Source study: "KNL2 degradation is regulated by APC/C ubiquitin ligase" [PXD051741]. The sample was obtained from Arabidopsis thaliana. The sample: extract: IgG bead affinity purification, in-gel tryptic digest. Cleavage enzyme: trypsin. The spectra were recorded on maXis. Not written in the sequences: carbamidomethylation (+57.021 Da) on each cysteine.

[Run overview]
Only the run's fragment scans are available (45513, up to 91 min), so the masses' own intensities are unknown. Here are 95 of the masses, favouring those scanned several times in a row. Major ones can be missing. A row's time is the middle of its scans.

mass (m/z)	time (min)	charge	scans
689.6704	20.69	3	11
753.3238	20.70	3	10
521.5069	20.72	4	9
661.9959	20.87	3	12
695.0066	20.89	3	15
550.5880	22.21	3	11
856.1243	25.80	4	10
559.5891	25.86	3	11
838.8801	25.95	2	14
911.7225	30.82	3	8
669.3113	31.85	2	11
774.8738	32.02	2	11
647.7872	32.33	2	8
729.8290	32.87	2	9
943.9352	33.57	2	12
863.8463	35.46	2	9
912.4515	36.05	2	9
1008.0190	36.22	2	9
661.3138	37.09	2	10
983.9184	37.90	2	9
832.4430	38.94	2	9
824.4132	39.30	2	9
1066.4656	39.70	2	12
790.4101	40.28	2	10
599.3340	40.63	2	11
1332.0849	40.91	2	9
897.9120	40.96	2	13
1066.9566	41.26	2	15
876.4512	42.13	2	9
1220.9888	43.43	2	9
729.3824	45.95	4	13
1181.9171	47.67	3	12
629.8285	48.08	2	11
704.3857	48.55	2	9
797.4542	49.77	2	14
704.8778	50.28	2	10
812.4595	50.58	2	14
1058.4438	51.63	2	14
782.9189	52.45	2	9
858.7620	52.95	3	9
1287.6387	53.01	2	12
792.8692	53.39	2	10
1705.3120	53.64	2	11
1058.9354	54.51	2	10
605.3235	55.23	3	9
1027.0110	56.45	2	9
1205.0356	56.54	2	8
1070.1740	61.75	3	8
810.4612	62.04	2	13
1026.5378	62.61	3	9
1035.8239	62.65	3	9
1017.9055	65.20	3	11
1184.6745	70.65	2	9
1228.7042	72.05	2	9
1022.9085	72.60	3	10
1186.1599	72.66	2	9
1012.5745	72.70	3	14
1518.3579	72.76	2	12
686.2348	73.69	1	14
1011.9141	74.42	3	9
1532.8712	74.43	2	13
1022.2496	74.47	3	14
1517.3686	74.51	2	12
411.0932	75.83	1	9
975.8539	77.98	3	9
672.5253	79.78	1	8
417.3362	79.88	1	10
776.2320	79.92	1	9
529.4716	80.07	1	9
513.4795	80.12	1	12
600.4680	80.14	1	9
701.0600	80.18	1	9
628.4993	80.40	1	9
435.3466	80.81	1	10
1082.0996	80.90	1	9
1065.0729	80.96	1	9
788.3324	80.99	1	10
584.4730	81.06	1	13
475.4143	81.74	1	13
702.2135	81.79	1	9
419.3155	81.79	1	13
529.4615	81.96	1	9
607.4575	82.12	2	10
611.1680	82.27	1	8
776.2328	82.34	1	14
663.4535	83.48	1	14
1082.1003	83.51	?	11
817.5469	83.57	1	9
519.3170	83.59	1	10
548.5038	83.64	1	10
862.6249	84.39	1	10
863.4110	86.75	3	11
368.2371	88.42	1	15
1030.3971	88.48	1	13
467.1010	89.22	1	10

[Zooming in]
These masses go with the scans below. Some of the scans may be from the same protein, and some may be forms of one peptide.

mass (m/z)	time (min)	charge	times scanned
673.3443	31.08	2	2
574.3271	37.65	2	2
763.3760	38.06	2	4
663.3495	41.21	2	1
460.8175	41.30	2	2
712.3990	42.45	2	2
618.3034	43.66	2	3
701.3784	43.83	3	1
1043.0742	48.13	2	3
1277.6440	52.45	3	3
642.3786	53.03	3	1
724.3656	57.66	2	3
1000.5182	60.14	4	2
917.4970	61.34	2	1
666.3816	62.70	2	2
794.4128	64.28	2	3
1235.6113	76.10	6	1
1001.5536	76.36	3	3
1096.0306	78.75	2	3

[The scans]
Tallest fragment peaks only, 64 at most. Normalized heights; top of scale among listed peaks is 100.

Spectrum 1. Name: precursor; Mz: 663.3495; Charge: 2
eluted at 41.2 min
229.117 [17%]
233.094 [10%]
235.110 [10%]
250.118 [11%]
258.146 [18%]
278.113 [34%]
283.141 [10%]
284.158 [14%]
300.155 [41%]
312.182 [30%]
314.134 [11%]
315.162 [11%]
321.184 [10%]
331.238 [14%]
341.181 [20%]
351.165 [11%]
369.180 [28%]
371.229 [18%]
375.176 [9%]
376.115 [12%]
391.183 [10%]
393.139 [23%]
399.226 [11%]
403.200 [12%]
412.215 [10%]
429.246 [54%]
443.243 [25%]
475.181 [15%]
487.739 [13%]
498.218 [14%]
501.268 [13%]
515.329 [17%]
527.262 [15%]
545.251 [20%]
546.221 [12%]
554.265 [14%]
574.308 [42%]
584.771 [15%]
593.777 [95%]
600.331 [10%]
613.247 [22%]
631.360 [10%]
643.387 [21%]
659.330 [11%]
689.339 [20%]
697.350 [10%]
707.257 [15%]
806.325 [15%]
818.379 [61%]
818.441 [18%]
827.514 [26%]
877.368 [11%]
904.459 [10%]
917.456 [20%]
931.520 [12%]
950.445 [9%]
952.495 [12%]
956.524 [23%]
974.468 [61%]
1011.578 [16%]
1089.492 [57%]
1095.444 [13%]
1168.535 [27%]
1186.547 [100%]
Fragment annotation: none
First choice: no reliable match

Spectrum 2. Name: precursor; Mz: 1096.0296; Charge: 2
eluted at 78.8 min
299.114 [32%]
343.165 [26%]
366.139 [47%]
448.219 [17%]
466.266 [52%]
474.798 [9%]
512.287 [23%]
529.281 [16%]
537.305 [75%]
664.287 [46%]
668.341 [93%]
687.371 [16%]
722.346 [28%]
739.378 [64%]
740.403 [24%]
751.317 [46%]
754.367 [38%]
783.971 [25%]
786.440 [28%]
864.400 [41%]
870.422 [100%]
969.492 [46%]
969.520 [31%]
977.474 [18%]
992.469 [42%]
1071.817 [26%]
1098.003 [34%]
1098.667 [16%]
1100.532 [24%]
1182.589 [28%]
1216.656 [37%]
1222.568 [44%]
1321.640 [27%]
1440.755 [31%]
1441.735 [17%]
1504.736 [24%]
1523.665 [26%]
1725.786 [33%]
Fragment annotation:
664.287	y6
751.317	y7
864.400	y8
992.469	y9
1222.568	y11
1321.640	y12
1725.786	y16
466.266	b5
537.305	b6
668.341	b7
739.378	b8
870.422	b9
969.492	b10
1100.532	b11
1440.755	b14
722.346	b8-NH3
1182.589	b12-NH3
First choice: (pyro)-QGALIAMAMVMVQISEASDSR
Estimated confidence: near certain

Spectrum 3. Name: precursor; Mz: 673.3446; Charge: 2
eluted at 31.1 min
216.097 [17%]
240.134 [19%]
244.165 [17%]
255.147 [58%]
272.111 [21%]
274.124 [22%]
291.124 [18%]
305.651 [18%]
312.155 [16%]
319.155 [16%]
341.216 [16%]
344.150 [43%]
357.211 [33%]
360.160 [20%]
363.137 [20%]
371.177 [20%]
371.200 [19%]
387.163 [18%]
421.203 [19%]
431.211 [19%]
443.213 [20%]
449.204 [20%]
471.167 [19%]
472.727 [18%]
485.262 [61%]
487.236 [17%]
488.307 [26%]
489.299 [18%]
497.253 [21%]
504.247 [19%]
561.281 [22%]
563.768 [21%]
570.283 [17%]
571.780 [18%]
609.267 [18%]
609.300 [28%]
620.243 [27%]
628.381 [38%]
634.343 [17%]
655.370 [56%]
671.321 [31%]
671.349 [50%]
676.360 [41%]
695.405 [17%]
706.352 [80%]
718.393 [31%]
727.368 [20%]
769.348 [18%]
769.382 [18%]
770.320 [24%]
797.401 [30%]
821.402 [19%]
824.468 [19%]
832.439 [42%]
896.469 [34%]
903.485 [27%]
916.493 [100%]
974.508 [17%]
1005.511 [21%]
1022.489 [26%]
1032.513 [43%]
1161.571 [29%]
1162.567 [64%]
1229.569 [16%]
Fragment annotation:
488.307	y4
718.393	y6
832.439	y7
903.485	y8
1032.513	y9
1161.571	y10
443.213	b4
357.211	y3-H2O
First choice: ALEEANTELEVK
Estimated confidence: very likely

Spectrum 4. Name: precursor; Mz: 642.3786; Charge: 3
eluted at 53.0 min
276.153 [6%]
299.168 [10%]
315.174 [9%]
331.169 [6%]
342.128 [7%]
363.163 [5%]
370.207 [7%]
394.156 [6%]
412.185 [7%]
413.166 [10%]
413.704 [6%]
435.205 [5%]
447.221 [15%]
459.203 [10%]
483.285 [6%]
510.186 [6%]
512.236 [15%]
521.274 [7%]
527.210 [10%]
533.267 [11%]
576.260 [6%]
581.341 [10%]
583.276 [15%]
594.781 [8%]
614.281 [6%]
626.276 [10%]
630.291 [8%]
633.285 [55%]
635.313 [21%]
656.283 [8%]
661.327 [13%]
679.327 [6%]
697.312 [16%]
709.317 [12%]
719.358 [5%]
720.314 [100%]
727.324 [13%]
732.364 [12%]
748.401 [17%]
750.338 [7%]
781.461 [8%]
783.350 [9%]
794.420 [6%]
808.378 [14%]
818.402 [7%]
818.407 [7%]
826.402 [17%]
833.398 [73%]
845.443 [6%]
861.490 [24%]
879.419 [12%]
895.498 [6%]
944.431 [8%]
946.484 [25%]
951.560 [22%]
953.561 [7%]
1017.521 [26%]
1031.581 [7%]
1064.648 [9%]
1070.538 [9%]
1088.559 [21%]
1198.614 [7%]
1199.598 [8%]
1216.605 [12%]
Fragment annotation:
521.274	y4
635.313	y5
748.401	y6
861.490	y7
1031.581	y9
581.341	b5
781.461	b7
951.560	b9
1064.648	b10
First choice: IRPDVVTLGILINTLCK
Estimated confidence: very likely

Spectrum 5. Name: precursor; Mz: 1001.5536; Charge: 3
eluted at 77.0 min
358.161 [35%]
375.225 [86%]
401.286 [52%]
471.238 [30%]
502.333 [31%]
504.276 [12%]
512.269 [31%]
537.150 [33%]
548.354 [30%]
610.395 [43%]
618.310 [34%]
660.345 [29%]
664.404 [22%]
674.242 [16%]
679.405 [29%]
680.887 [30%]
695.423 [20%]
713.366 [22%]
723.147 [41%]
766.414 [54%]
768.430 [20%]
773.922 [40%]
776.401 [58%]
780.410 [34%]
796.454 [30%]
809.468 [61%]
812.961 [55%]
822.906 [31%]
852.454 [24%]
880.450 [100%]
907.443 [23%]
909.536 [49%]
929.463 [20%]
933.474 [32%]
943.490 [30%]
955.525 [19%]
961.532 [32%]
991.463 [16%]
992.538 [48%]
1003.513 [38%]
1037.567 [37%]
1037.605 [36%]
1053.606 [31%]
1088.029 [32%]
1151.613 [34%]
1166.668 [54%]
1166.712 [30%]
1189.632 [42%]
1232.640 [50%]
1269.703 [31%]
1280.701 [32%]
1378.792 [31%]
Fragment annotation:
401.286	y3
548.354	y4
695.423	y5
809.468	y6
1037.567	y8
1378.792	y11
812.961	y13++
610.395	b6
796.454	b8
909.536	b9
1053.606	b11
1166.668	b12
680.887	y11-H2O++
First choice: LVGQVLGEIGSLPDVFVELEVNFFLLR
Estimated confidence: very likely

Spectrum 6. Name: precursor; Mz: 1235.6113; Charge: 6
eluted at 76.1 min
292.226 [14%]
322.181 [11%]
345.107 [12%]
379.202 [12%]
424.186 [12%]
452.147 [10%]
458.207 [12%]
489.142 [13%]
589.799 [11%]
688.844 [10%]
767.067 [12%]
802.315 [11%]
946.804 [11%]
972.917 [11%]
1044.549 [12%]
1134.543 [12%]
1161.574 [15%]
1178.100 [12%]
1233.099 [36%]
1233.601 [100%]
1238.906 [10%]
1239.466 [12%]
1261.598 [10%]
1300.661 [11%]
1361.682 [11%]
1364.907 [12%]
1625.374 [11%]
Fragment annotation: none
First choice: unidentified

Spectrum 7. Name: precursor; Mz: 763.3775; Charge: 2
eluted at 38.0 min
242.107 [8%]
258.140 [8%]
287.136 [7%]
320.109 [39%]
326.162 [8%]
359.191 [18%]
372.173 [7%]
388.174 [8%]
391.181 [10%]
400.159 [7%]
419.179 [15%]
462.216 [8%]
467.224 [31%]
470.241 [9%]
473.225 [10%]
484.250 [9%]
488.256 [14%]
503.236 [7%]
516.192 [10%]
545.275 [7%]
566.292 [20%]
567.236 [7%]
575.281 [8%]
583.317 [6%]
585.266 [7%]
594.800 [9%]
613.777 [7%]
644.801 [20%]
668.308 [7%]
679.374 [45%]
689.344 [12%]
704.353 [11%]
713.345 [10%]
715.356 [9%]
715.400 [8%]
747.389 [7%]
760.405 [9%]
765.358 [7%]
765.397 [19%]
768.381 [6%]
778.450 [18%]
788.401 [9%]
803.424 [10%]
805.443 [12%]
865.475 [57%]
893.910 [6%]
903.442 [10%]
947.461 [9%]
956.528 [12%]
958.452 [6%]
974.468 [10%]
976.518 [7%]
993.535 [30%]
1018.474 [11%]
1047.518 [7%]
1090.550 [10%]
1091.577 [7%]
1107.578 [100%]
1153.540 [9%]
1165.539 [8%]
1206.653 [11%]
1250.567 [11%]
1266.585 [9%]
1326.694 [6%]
Fragment annotation:
467.224	y3
566.292	y4
679.374	y5
778.450	y6
865.475	y7
993.535	y8
1107.578	y9
1206.653	y10
320.109	b3
419.179	b4
287.136	y2-NH3
1090.550	y9-NH3
689.344	y12-NH3++
516.192	b5-NH3
391.181	a4
First choice: MGMVNQSVLVYER
Estimated confidence: near certain

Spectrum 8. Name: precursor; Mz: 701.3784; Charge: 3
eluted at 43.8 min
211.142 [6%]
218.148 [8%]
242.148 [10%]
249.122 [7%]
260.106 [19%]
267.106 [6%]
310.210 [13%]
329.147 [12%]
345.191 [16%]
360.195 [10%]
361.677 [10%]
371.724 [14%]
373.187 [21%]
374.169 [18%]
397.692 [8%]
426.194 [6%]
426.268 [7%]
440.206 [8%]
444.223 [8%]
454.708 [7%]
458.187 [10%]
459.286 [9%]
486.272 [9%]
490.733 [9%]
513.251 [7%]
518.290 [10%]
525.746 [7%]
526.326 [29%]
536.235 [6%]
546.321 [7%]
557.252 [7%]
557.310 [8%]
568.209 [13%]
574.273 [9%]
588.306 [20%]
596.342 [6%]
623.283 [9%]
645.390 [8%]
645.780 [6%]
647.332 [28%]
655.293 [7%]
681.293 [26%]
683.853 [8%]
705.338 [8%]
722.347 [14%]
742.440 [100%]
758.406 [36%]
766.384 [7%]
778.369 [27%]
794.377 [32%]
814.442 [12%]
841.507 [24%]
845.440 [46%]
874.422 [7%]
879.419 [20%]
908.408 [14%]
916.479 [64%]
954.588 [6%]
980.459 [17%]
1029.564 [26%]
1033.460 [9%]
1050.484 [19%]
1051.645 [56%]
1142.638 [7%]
Fragment annotation:
459.286	y4
546.321	y5
645.390	y6
742.440	y7
371.724	y7++
841.507	y8
954.588	y9
1051.645	y10
526.326	y10++
623.283	b5
722.347	b6
908.408	b8
1050.484	b10
1033.460	b10-NH3
310.210	int PIV
First choice: FIM(ox)NTVADAAPIVPVSAQLK with an M+1 precursor
Estimated confidence: very likely

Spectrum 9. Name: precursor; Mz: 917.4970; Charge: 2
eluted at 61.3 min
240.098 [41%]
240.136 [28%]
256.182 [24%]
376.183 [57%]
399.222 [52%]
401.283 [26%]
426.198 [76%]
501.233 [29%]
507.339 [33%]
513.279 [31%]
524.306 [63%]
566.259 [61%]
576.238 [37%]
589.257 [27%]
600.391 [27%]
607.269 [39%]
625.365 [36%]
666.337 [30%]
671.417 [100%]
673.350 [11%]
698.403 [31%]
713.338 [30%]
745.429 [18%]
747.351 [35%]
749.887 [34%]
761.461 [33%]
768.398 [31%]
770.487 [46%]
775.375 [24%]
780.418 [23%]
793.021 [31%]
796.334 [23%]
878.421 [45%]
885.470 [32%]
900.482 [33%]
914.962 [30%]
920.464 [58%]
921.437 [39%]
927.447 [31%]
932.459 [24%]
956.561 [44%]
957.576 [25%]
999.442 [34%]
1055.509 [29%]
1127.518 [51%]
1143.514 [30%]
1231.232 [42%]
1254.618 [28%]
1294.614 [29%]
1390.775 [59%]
Fragment annotation:
401.283	y3
671.417	y6
770.487	y7
956.561	y8
1390.775	y12
607.269	b5
878.421	b8
426.198	b4-H2O
589.257	b5-H2O
First choice: ENSLYSALWVAQALLR
Estimated confidence: very likely

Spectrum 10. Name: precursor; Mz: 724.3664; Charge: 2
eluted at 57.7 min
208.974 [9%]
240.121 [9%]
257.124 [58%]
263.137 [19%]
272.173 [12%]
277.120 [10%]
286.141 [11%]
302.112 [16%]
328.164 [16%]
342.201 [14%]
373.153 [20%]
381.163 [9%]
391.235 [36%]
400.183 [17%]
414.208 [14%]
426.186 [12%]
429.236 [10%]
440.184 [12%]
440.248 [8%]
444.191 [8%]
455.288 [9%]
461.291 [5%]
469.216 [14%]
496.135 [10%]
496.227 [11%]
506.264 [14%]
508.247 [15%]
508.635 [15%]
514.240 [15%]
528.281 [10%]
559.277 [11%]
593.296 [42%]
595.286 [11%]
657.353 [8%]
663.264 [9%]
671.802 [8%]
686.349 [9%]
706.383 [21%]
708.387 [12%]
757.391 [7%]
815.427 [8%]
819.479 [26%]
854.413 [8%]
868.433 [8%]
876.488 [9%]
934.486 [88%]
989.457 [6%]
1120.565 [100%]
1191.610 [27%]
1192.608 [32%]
Fragment annotation:
391.235	y3
506.264	y4
593.296	y5
706.383	y6
819.479	y7
934.486	y8
1120.565	y9
1191.610	y10
257.124	b3
328.164	b4
514.240	b5
496.227	b5-H2O
302.112	int WD
342.201	int DIL
373.153	int AWD
429.236	int DILS
444.191	int AAWD
528.281	int WDIL
1192.608	y10 13C
First choice: ANAAWDILSDLMK
Estimated confidence: near certain

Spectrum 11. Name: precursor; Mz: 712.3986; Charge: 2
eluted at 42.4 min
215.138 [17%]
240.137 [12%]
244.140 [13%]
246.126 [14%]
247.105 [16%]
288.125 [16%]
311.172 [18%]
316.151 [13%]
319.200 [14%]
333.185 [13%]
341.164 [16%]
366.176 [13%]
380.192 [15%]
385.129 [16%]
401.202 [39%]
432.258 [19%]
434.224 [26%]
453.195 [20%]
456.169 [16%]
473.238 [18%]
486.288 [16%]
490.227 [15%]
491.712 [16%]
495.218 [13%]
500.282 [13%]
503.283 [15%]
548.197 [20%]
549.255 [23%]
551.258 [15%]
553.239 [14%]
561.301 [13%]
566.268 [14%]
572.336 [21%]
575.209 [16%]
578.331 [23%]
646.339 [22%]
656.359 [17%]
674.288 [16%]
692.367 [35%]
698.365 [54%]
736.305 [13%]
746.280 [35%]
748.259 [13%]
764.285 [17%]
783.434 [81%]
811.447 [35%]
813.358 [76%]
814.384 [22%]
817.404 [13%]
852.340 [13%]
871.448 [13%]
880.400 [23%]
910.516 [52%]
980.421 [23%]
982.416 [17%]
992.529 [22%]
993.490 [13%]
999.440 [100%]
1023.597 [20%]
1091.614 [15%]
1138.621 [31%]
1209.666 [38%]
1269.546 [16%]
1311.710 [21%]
Fragment annotation:
432.258	y3
561.301	y4
698.365	y5
811.447	y6
910.516	y7
1023.597	y8
1138.621	y9
1209.666	y10
215.138	b2
401.202	b4
992.529	b9
1091.614	b10
366.176	int HEV
380.192	int LHE
First choice: ITADIVLHEVWK
Estimated confidence: near certain

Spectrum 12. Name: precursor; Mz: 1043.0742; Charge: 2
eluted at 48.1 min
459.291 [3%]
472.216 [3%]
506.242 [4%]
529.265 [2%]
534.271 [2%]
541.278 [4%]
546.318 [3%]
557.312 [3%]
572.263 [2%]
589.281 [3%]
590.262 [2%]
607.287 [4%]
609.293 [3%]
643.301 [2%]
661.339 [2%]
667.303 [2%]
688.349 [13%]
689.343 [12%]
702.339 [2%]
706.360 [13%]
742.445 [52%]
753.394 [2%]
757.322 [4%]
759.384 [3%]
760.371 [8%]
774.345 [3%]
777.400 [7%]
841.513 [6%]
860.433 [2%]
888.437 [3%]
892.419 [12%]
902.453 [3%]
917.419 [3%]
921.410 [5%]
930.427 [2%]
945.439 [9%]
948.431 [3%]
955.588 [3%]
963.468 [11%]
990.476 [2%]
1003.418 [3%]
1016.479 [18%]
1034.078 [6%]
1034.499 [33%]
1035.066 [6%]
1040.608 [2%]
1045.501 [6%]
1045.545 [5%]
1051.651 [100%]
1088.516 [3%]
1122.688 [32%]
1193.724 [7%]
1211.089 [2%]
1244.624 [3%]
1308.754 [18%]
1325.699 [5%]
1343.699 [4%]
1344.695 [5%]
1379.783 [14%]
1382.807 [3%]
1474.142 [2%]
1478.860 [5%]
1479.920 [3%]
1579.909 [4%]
Fragment annotation:
459.291	y4
546.318	y5
742.445	y7
841.513	y8
1051.651	y10
1122.688	y11
1193.724	y12
1308.754	y13
1379.783	y14
1478.860	y15
1579.909	y16
506.242	b4
607.287	b5
706.360	b6
777.400	b7
892.419	b8
963.468	b9
1034.499	b10
1244.624	b12
1343.699	b13
589.281	b5-H2O
590.262	b5-NH3
688.349	b6-H2O
689.343	b6-NH3
759.384	b7-H2O
760.371	b7-NH3
945.439	b9-H2O
1016.479	b10-H2O
1325.699	b13-H2O
1034.078	precursor-H2O++
1344.695	b13 13C
First choice: FIMNTVADAAPIVPVSAQLK
Estimated confidence: near certain

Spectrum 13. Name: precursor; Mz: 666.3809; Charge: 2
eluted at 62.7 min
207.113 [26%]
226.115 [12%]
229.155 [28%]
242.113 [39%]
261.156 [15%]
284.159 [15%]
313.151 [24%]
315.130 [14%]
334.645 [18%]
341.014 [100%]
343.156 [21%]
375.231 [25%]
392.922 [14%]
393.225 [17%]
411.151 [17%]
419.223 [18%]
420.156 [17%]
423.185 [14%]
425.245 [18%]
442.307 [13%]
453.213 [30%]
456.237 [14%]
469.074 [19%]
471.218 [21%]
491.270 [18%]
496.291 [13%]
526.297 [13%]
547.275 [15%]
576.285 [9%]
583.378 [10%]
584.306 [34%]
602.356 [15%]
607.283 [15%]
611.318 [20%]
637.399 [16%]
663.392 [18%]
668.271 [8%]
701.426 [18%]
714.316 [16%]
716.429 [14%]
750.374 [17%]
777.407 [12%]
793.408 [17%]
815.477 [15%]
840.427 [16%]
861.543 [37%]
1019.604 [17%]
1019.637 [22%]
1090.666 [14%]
Fragment annotation:
375.231	y3
861.543	y7
1019.604	y9
1090.666	y10
242.113	b3
313.151	b4
471.218	b6
584.306	b7
583.378	y5-H2O
453.213	b6-H2O
First choice: (ac)-AGAASALFLLDIK
Estimated confidence: very likely

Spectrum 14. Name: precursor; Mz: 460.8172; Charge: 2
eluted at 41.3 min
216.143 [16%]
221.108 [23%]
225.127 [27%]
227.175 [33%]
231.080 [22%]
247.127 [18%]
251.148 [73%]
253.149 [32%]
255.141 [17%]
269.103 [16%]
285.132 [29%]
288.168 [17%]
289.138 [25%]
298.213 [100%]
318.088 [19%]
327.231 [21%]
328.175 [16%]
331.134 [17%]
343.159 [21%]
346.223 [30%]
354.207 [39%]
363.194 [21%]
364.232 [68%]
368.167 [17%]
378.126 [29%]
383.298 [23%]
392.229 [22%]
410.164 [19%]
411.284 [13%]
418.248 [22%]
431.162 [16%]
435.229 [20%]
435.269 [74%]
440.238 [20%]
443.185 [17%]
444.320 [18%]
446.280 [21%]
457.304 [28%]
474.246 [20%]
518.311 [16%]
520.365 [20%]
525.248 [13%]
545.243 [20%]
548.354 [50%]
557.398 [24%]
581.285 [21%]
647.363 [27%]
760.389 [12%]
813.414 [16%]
Fragment annotation: none
First choice: no reliable match

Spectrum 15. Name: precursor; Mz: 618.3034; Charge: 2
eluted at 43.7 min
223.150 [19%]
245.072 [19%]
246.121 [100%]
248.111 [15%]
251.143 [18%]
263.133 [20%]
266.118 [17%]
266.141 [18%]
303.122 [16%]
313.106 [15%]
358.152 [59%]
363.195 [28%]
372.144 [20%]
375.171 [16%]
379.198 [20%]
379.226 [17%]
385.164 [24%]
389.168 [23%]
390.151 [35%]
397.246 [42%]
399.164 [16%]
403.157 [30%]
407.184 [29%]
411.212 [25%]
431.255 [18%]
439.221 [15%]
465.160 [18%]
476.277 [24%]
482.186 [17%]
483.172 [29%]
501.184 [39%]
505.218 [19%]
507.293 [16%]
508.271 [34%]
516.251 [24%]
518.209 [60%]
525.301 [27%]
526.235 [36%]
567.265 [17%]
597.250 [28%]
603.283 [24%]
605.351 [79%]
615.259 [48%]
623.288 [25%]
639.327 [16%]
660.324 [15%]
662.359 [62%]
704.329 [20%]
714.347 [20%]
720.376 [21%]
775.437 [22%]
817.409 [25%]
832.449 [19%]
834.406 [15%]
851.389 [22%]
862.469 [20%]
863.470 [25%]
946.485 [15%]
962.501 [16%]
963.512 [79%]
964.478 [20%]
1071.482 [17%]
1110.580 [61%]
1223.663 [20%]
Fragment annotation: none
First choice: unknown

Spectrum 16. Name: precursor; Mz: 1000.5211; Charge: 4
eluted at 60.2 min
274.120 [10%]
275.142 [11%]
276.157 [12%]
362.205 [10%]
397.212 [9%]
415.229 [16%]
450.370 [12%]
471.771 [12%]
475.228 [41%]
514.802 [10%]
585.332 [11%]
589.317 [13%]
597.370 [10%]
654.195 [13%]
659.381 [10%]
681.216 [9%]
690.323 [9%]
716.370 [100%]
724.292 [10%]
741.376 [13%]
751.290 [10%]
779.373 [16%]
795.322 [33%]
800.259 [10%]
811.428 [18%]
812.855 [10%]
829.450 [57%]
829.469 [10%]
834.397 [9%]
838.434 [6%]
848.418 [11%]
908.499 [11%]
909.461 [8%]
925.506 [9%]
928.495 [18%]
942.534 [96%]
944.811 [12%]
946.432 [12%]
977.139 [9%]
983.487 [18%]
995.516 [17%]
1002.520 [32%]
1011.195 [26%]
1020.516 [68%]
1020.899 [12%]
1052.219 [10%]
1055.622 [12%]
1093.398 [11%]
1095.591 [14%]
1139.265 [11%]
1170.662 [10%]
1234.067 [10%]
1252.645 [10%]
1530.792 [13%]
Fragment annotation:
475.228	y4
716.370	y6
829.450	y7
415.229	y7++
942.534	y8
471.771	y8++
1055.622	y9
585.332	y10++
925.506	y8-NH3
First choice: DYSQYYRTIEELQNKILTATVDNANILLQIDNAR
Estimated confidence: toss-up

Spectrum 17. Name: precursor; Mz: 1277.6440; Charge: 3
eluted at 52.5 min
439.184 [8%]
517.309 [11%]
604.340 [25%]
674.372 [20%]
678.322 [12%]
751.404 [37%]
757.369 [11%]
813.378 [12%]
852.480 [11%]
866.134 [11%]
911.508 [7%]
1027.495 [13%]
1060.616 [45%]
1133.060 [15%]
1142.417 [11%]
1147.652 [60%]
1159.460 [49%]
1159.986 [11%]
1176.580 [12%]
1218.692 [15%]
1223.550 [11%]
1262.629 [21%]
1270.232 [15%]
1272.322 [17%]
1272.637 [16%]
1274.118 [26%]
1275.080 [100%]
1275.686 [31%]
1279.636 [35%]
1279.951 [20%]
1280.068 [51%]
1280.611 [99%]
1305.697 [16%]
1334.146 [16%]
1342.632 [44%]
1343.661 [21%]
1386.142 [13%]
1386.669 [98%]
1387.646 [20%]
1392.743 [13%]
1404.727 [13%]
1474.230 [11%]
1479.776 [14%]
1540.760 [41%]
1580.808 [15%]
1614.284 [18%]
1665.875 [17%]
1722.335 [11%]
Fragment annotation:
517.309	y4
604.340	y5
751.404	y6
1060.616	y9
1147.652	y10
1218.692	y11
1305.697	y12
1392.743	y13
1479.776	y14
1665.875	y16
1133.060	b21++
1176.580	b22++
1342.632	b26++
1386.142	b27++
1540.760	b30++
1614.284	b31++
1334.146	b26-NH3++
First choice: TLQNTPQHDWASSESLSALVVSSSSASPLVFSQITR
Estimated confidence: very likely

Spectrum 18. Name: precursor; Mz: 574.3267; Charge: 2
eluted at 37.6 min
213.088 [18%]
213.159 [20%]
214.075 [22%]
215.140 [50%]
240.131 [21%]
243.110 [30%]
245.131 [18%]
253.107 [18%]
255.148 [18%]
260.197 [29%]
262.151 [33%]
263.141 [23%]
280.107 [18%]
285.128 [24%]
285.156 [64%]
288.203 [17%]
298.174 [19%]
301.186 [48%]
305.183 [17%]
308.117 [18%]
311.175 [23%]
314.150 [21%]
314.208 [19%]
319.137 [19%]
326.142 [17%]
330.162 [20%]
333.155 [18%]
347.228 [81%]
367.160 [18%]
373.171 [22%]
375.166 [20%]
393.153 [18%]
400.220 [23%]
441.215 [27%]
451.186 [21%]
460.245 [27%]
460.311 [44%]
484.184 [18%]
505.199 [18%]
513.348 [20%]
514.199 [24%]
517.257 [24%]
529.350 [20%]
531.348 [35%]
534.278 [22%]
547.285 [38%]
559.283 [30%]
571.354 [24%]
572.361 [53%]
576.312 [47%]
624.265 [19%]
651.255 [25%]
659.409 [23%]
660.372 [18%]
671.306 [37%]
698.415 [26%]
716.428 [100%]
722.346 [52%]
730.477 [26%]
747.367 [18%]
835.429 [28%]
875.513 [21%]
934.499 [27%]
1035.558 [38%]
Fragment annotation:
260.197	y2
347.228	y3
460.311	y4
531.348	y5
659.409	y6
716.428	y7
285.156	b3
698.415	y7-H2O
314.208	int LSL
319.137	int GNF
333.155	int FGQ
400.220	int QALS
First choice: LGNFGQALSLK
Estimated confidence: near certain

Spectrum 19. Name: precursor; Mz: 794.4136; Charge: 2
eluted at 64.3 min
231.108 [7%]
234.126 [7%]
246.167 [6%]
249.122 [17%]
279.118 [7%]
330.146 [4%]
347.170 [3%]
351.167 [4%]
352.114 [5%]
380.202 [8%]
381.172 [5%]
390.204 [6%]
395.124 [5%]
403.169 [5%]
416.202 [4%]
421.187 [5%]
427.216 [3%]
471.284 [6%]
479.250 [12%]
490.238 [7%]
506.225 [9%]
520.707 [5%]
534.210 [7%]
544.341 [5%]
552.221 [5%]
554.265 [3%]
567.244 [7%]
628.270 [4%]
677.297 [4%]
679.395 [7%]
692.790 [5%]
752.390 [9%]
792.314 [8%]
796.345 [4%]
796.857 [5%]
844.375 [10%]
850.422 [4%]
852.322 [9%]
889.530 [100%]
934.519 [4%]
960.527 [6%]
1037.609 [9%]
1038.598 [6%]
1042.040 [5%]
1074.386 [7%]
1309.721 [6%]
Fragment annotation: none
First choice: not identified

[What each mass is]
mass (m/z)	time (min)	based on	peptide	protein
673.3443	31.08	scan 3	ALEEANTELEVK	KRT17 of Homo sapiens (or a close relative), a contaminant
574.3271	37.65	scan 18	LGNFGQALSLK	Pentatricopeptide repeat-containing protein At3g61520, mitochondrial (A0A654FMV8) (or a close relative)
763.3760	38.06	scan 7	MGMVNQSVLVYER	Pentatricopeptide repeat-containing protein At3g61520, mitochondrial (A0A654FMV8) (or a close relative)
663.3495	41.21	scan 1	unknown	-
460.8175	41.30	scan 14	unknown	-
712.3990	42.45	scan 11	ITADIVLHEVWK	Pentatricopeptide repeat-containing protein At3g61520, mitochondrial (A0A654FMV8) (or a close relative)
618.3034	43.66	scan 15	unknown	-
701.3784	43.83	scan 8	FIM(ox)NTVADAAPIVPVSAQLK with an M+1 precursor	protein-synthesizing GTPase (A0A384KBB6)
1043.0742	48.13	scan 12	FIMNTVADAAPIVPVSAQLK	protein-synthesizing GTPase (A0A384KBB6)
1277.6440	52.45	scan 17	TLQNTPQHDWASSESLSALVVSSSSASPLVFSQITR	Pentatricopeptide repeat-containing protein At3g61520, mitochondrial (A0A654FMV8)
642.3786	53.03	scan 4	IRPDVVTLGILINTLCK	Pentatricopeptide repeat-containing protein At3g61520, mitochondrial (A0A654FMV8) (or a close relative)
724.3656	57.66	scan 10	ANAAWDILSDLMK	Pentatricopeptide repeat-containing protein At3g61520, mitochondrial (A0A654FMV8)
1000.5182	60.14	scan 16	DYSQYYRTIEELQNKILTATVDNANILLQIDNAR (uncertain)	KRT17 of Homo sapiens (or a close relative), a contaminant, if the peptide is right
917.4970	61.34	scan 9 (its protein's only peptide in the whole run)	ENSLYSALWVAQALLR	KU70 (rests on one peptide)
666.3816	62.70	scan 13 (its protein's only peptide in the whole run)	(ac)-AGAASALFLLDIK	AP1M2 (or a close relative) (rests on one peptide)
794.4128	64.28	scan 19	unknown	-
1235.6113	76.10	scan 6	unknown	-
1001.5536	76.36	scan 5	LVGQVLGEIGSLPDVFVELEVNFFLLR	protein-synthesizing GTPase (A0A384KBB6)
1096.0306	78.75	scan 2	(pyro)-QGALIAMAMVMVQISEASDSR	RPN2A (or a close relative)

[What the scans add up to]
- Scans 4, 7, 10, 11, 17 and 18: 6 peptides of Pentatricopeptide repeat-containing protein At3g61520, mitochondrial (AN1_LOCUS17490, A0A654FMV8). These scans cover residues 51-86, 165-177, 223-234, 275-287, 325-341 and 665-675 of its 766 residues. 4 of the peptides could also come from a close relative.
- Scans 5, 8 and 12: 2 peptides of protein-synthesizing GTPase (At1g04170, A0A384KBB6). These scans cover residues 203-222 and 346-372 of its 465 residues.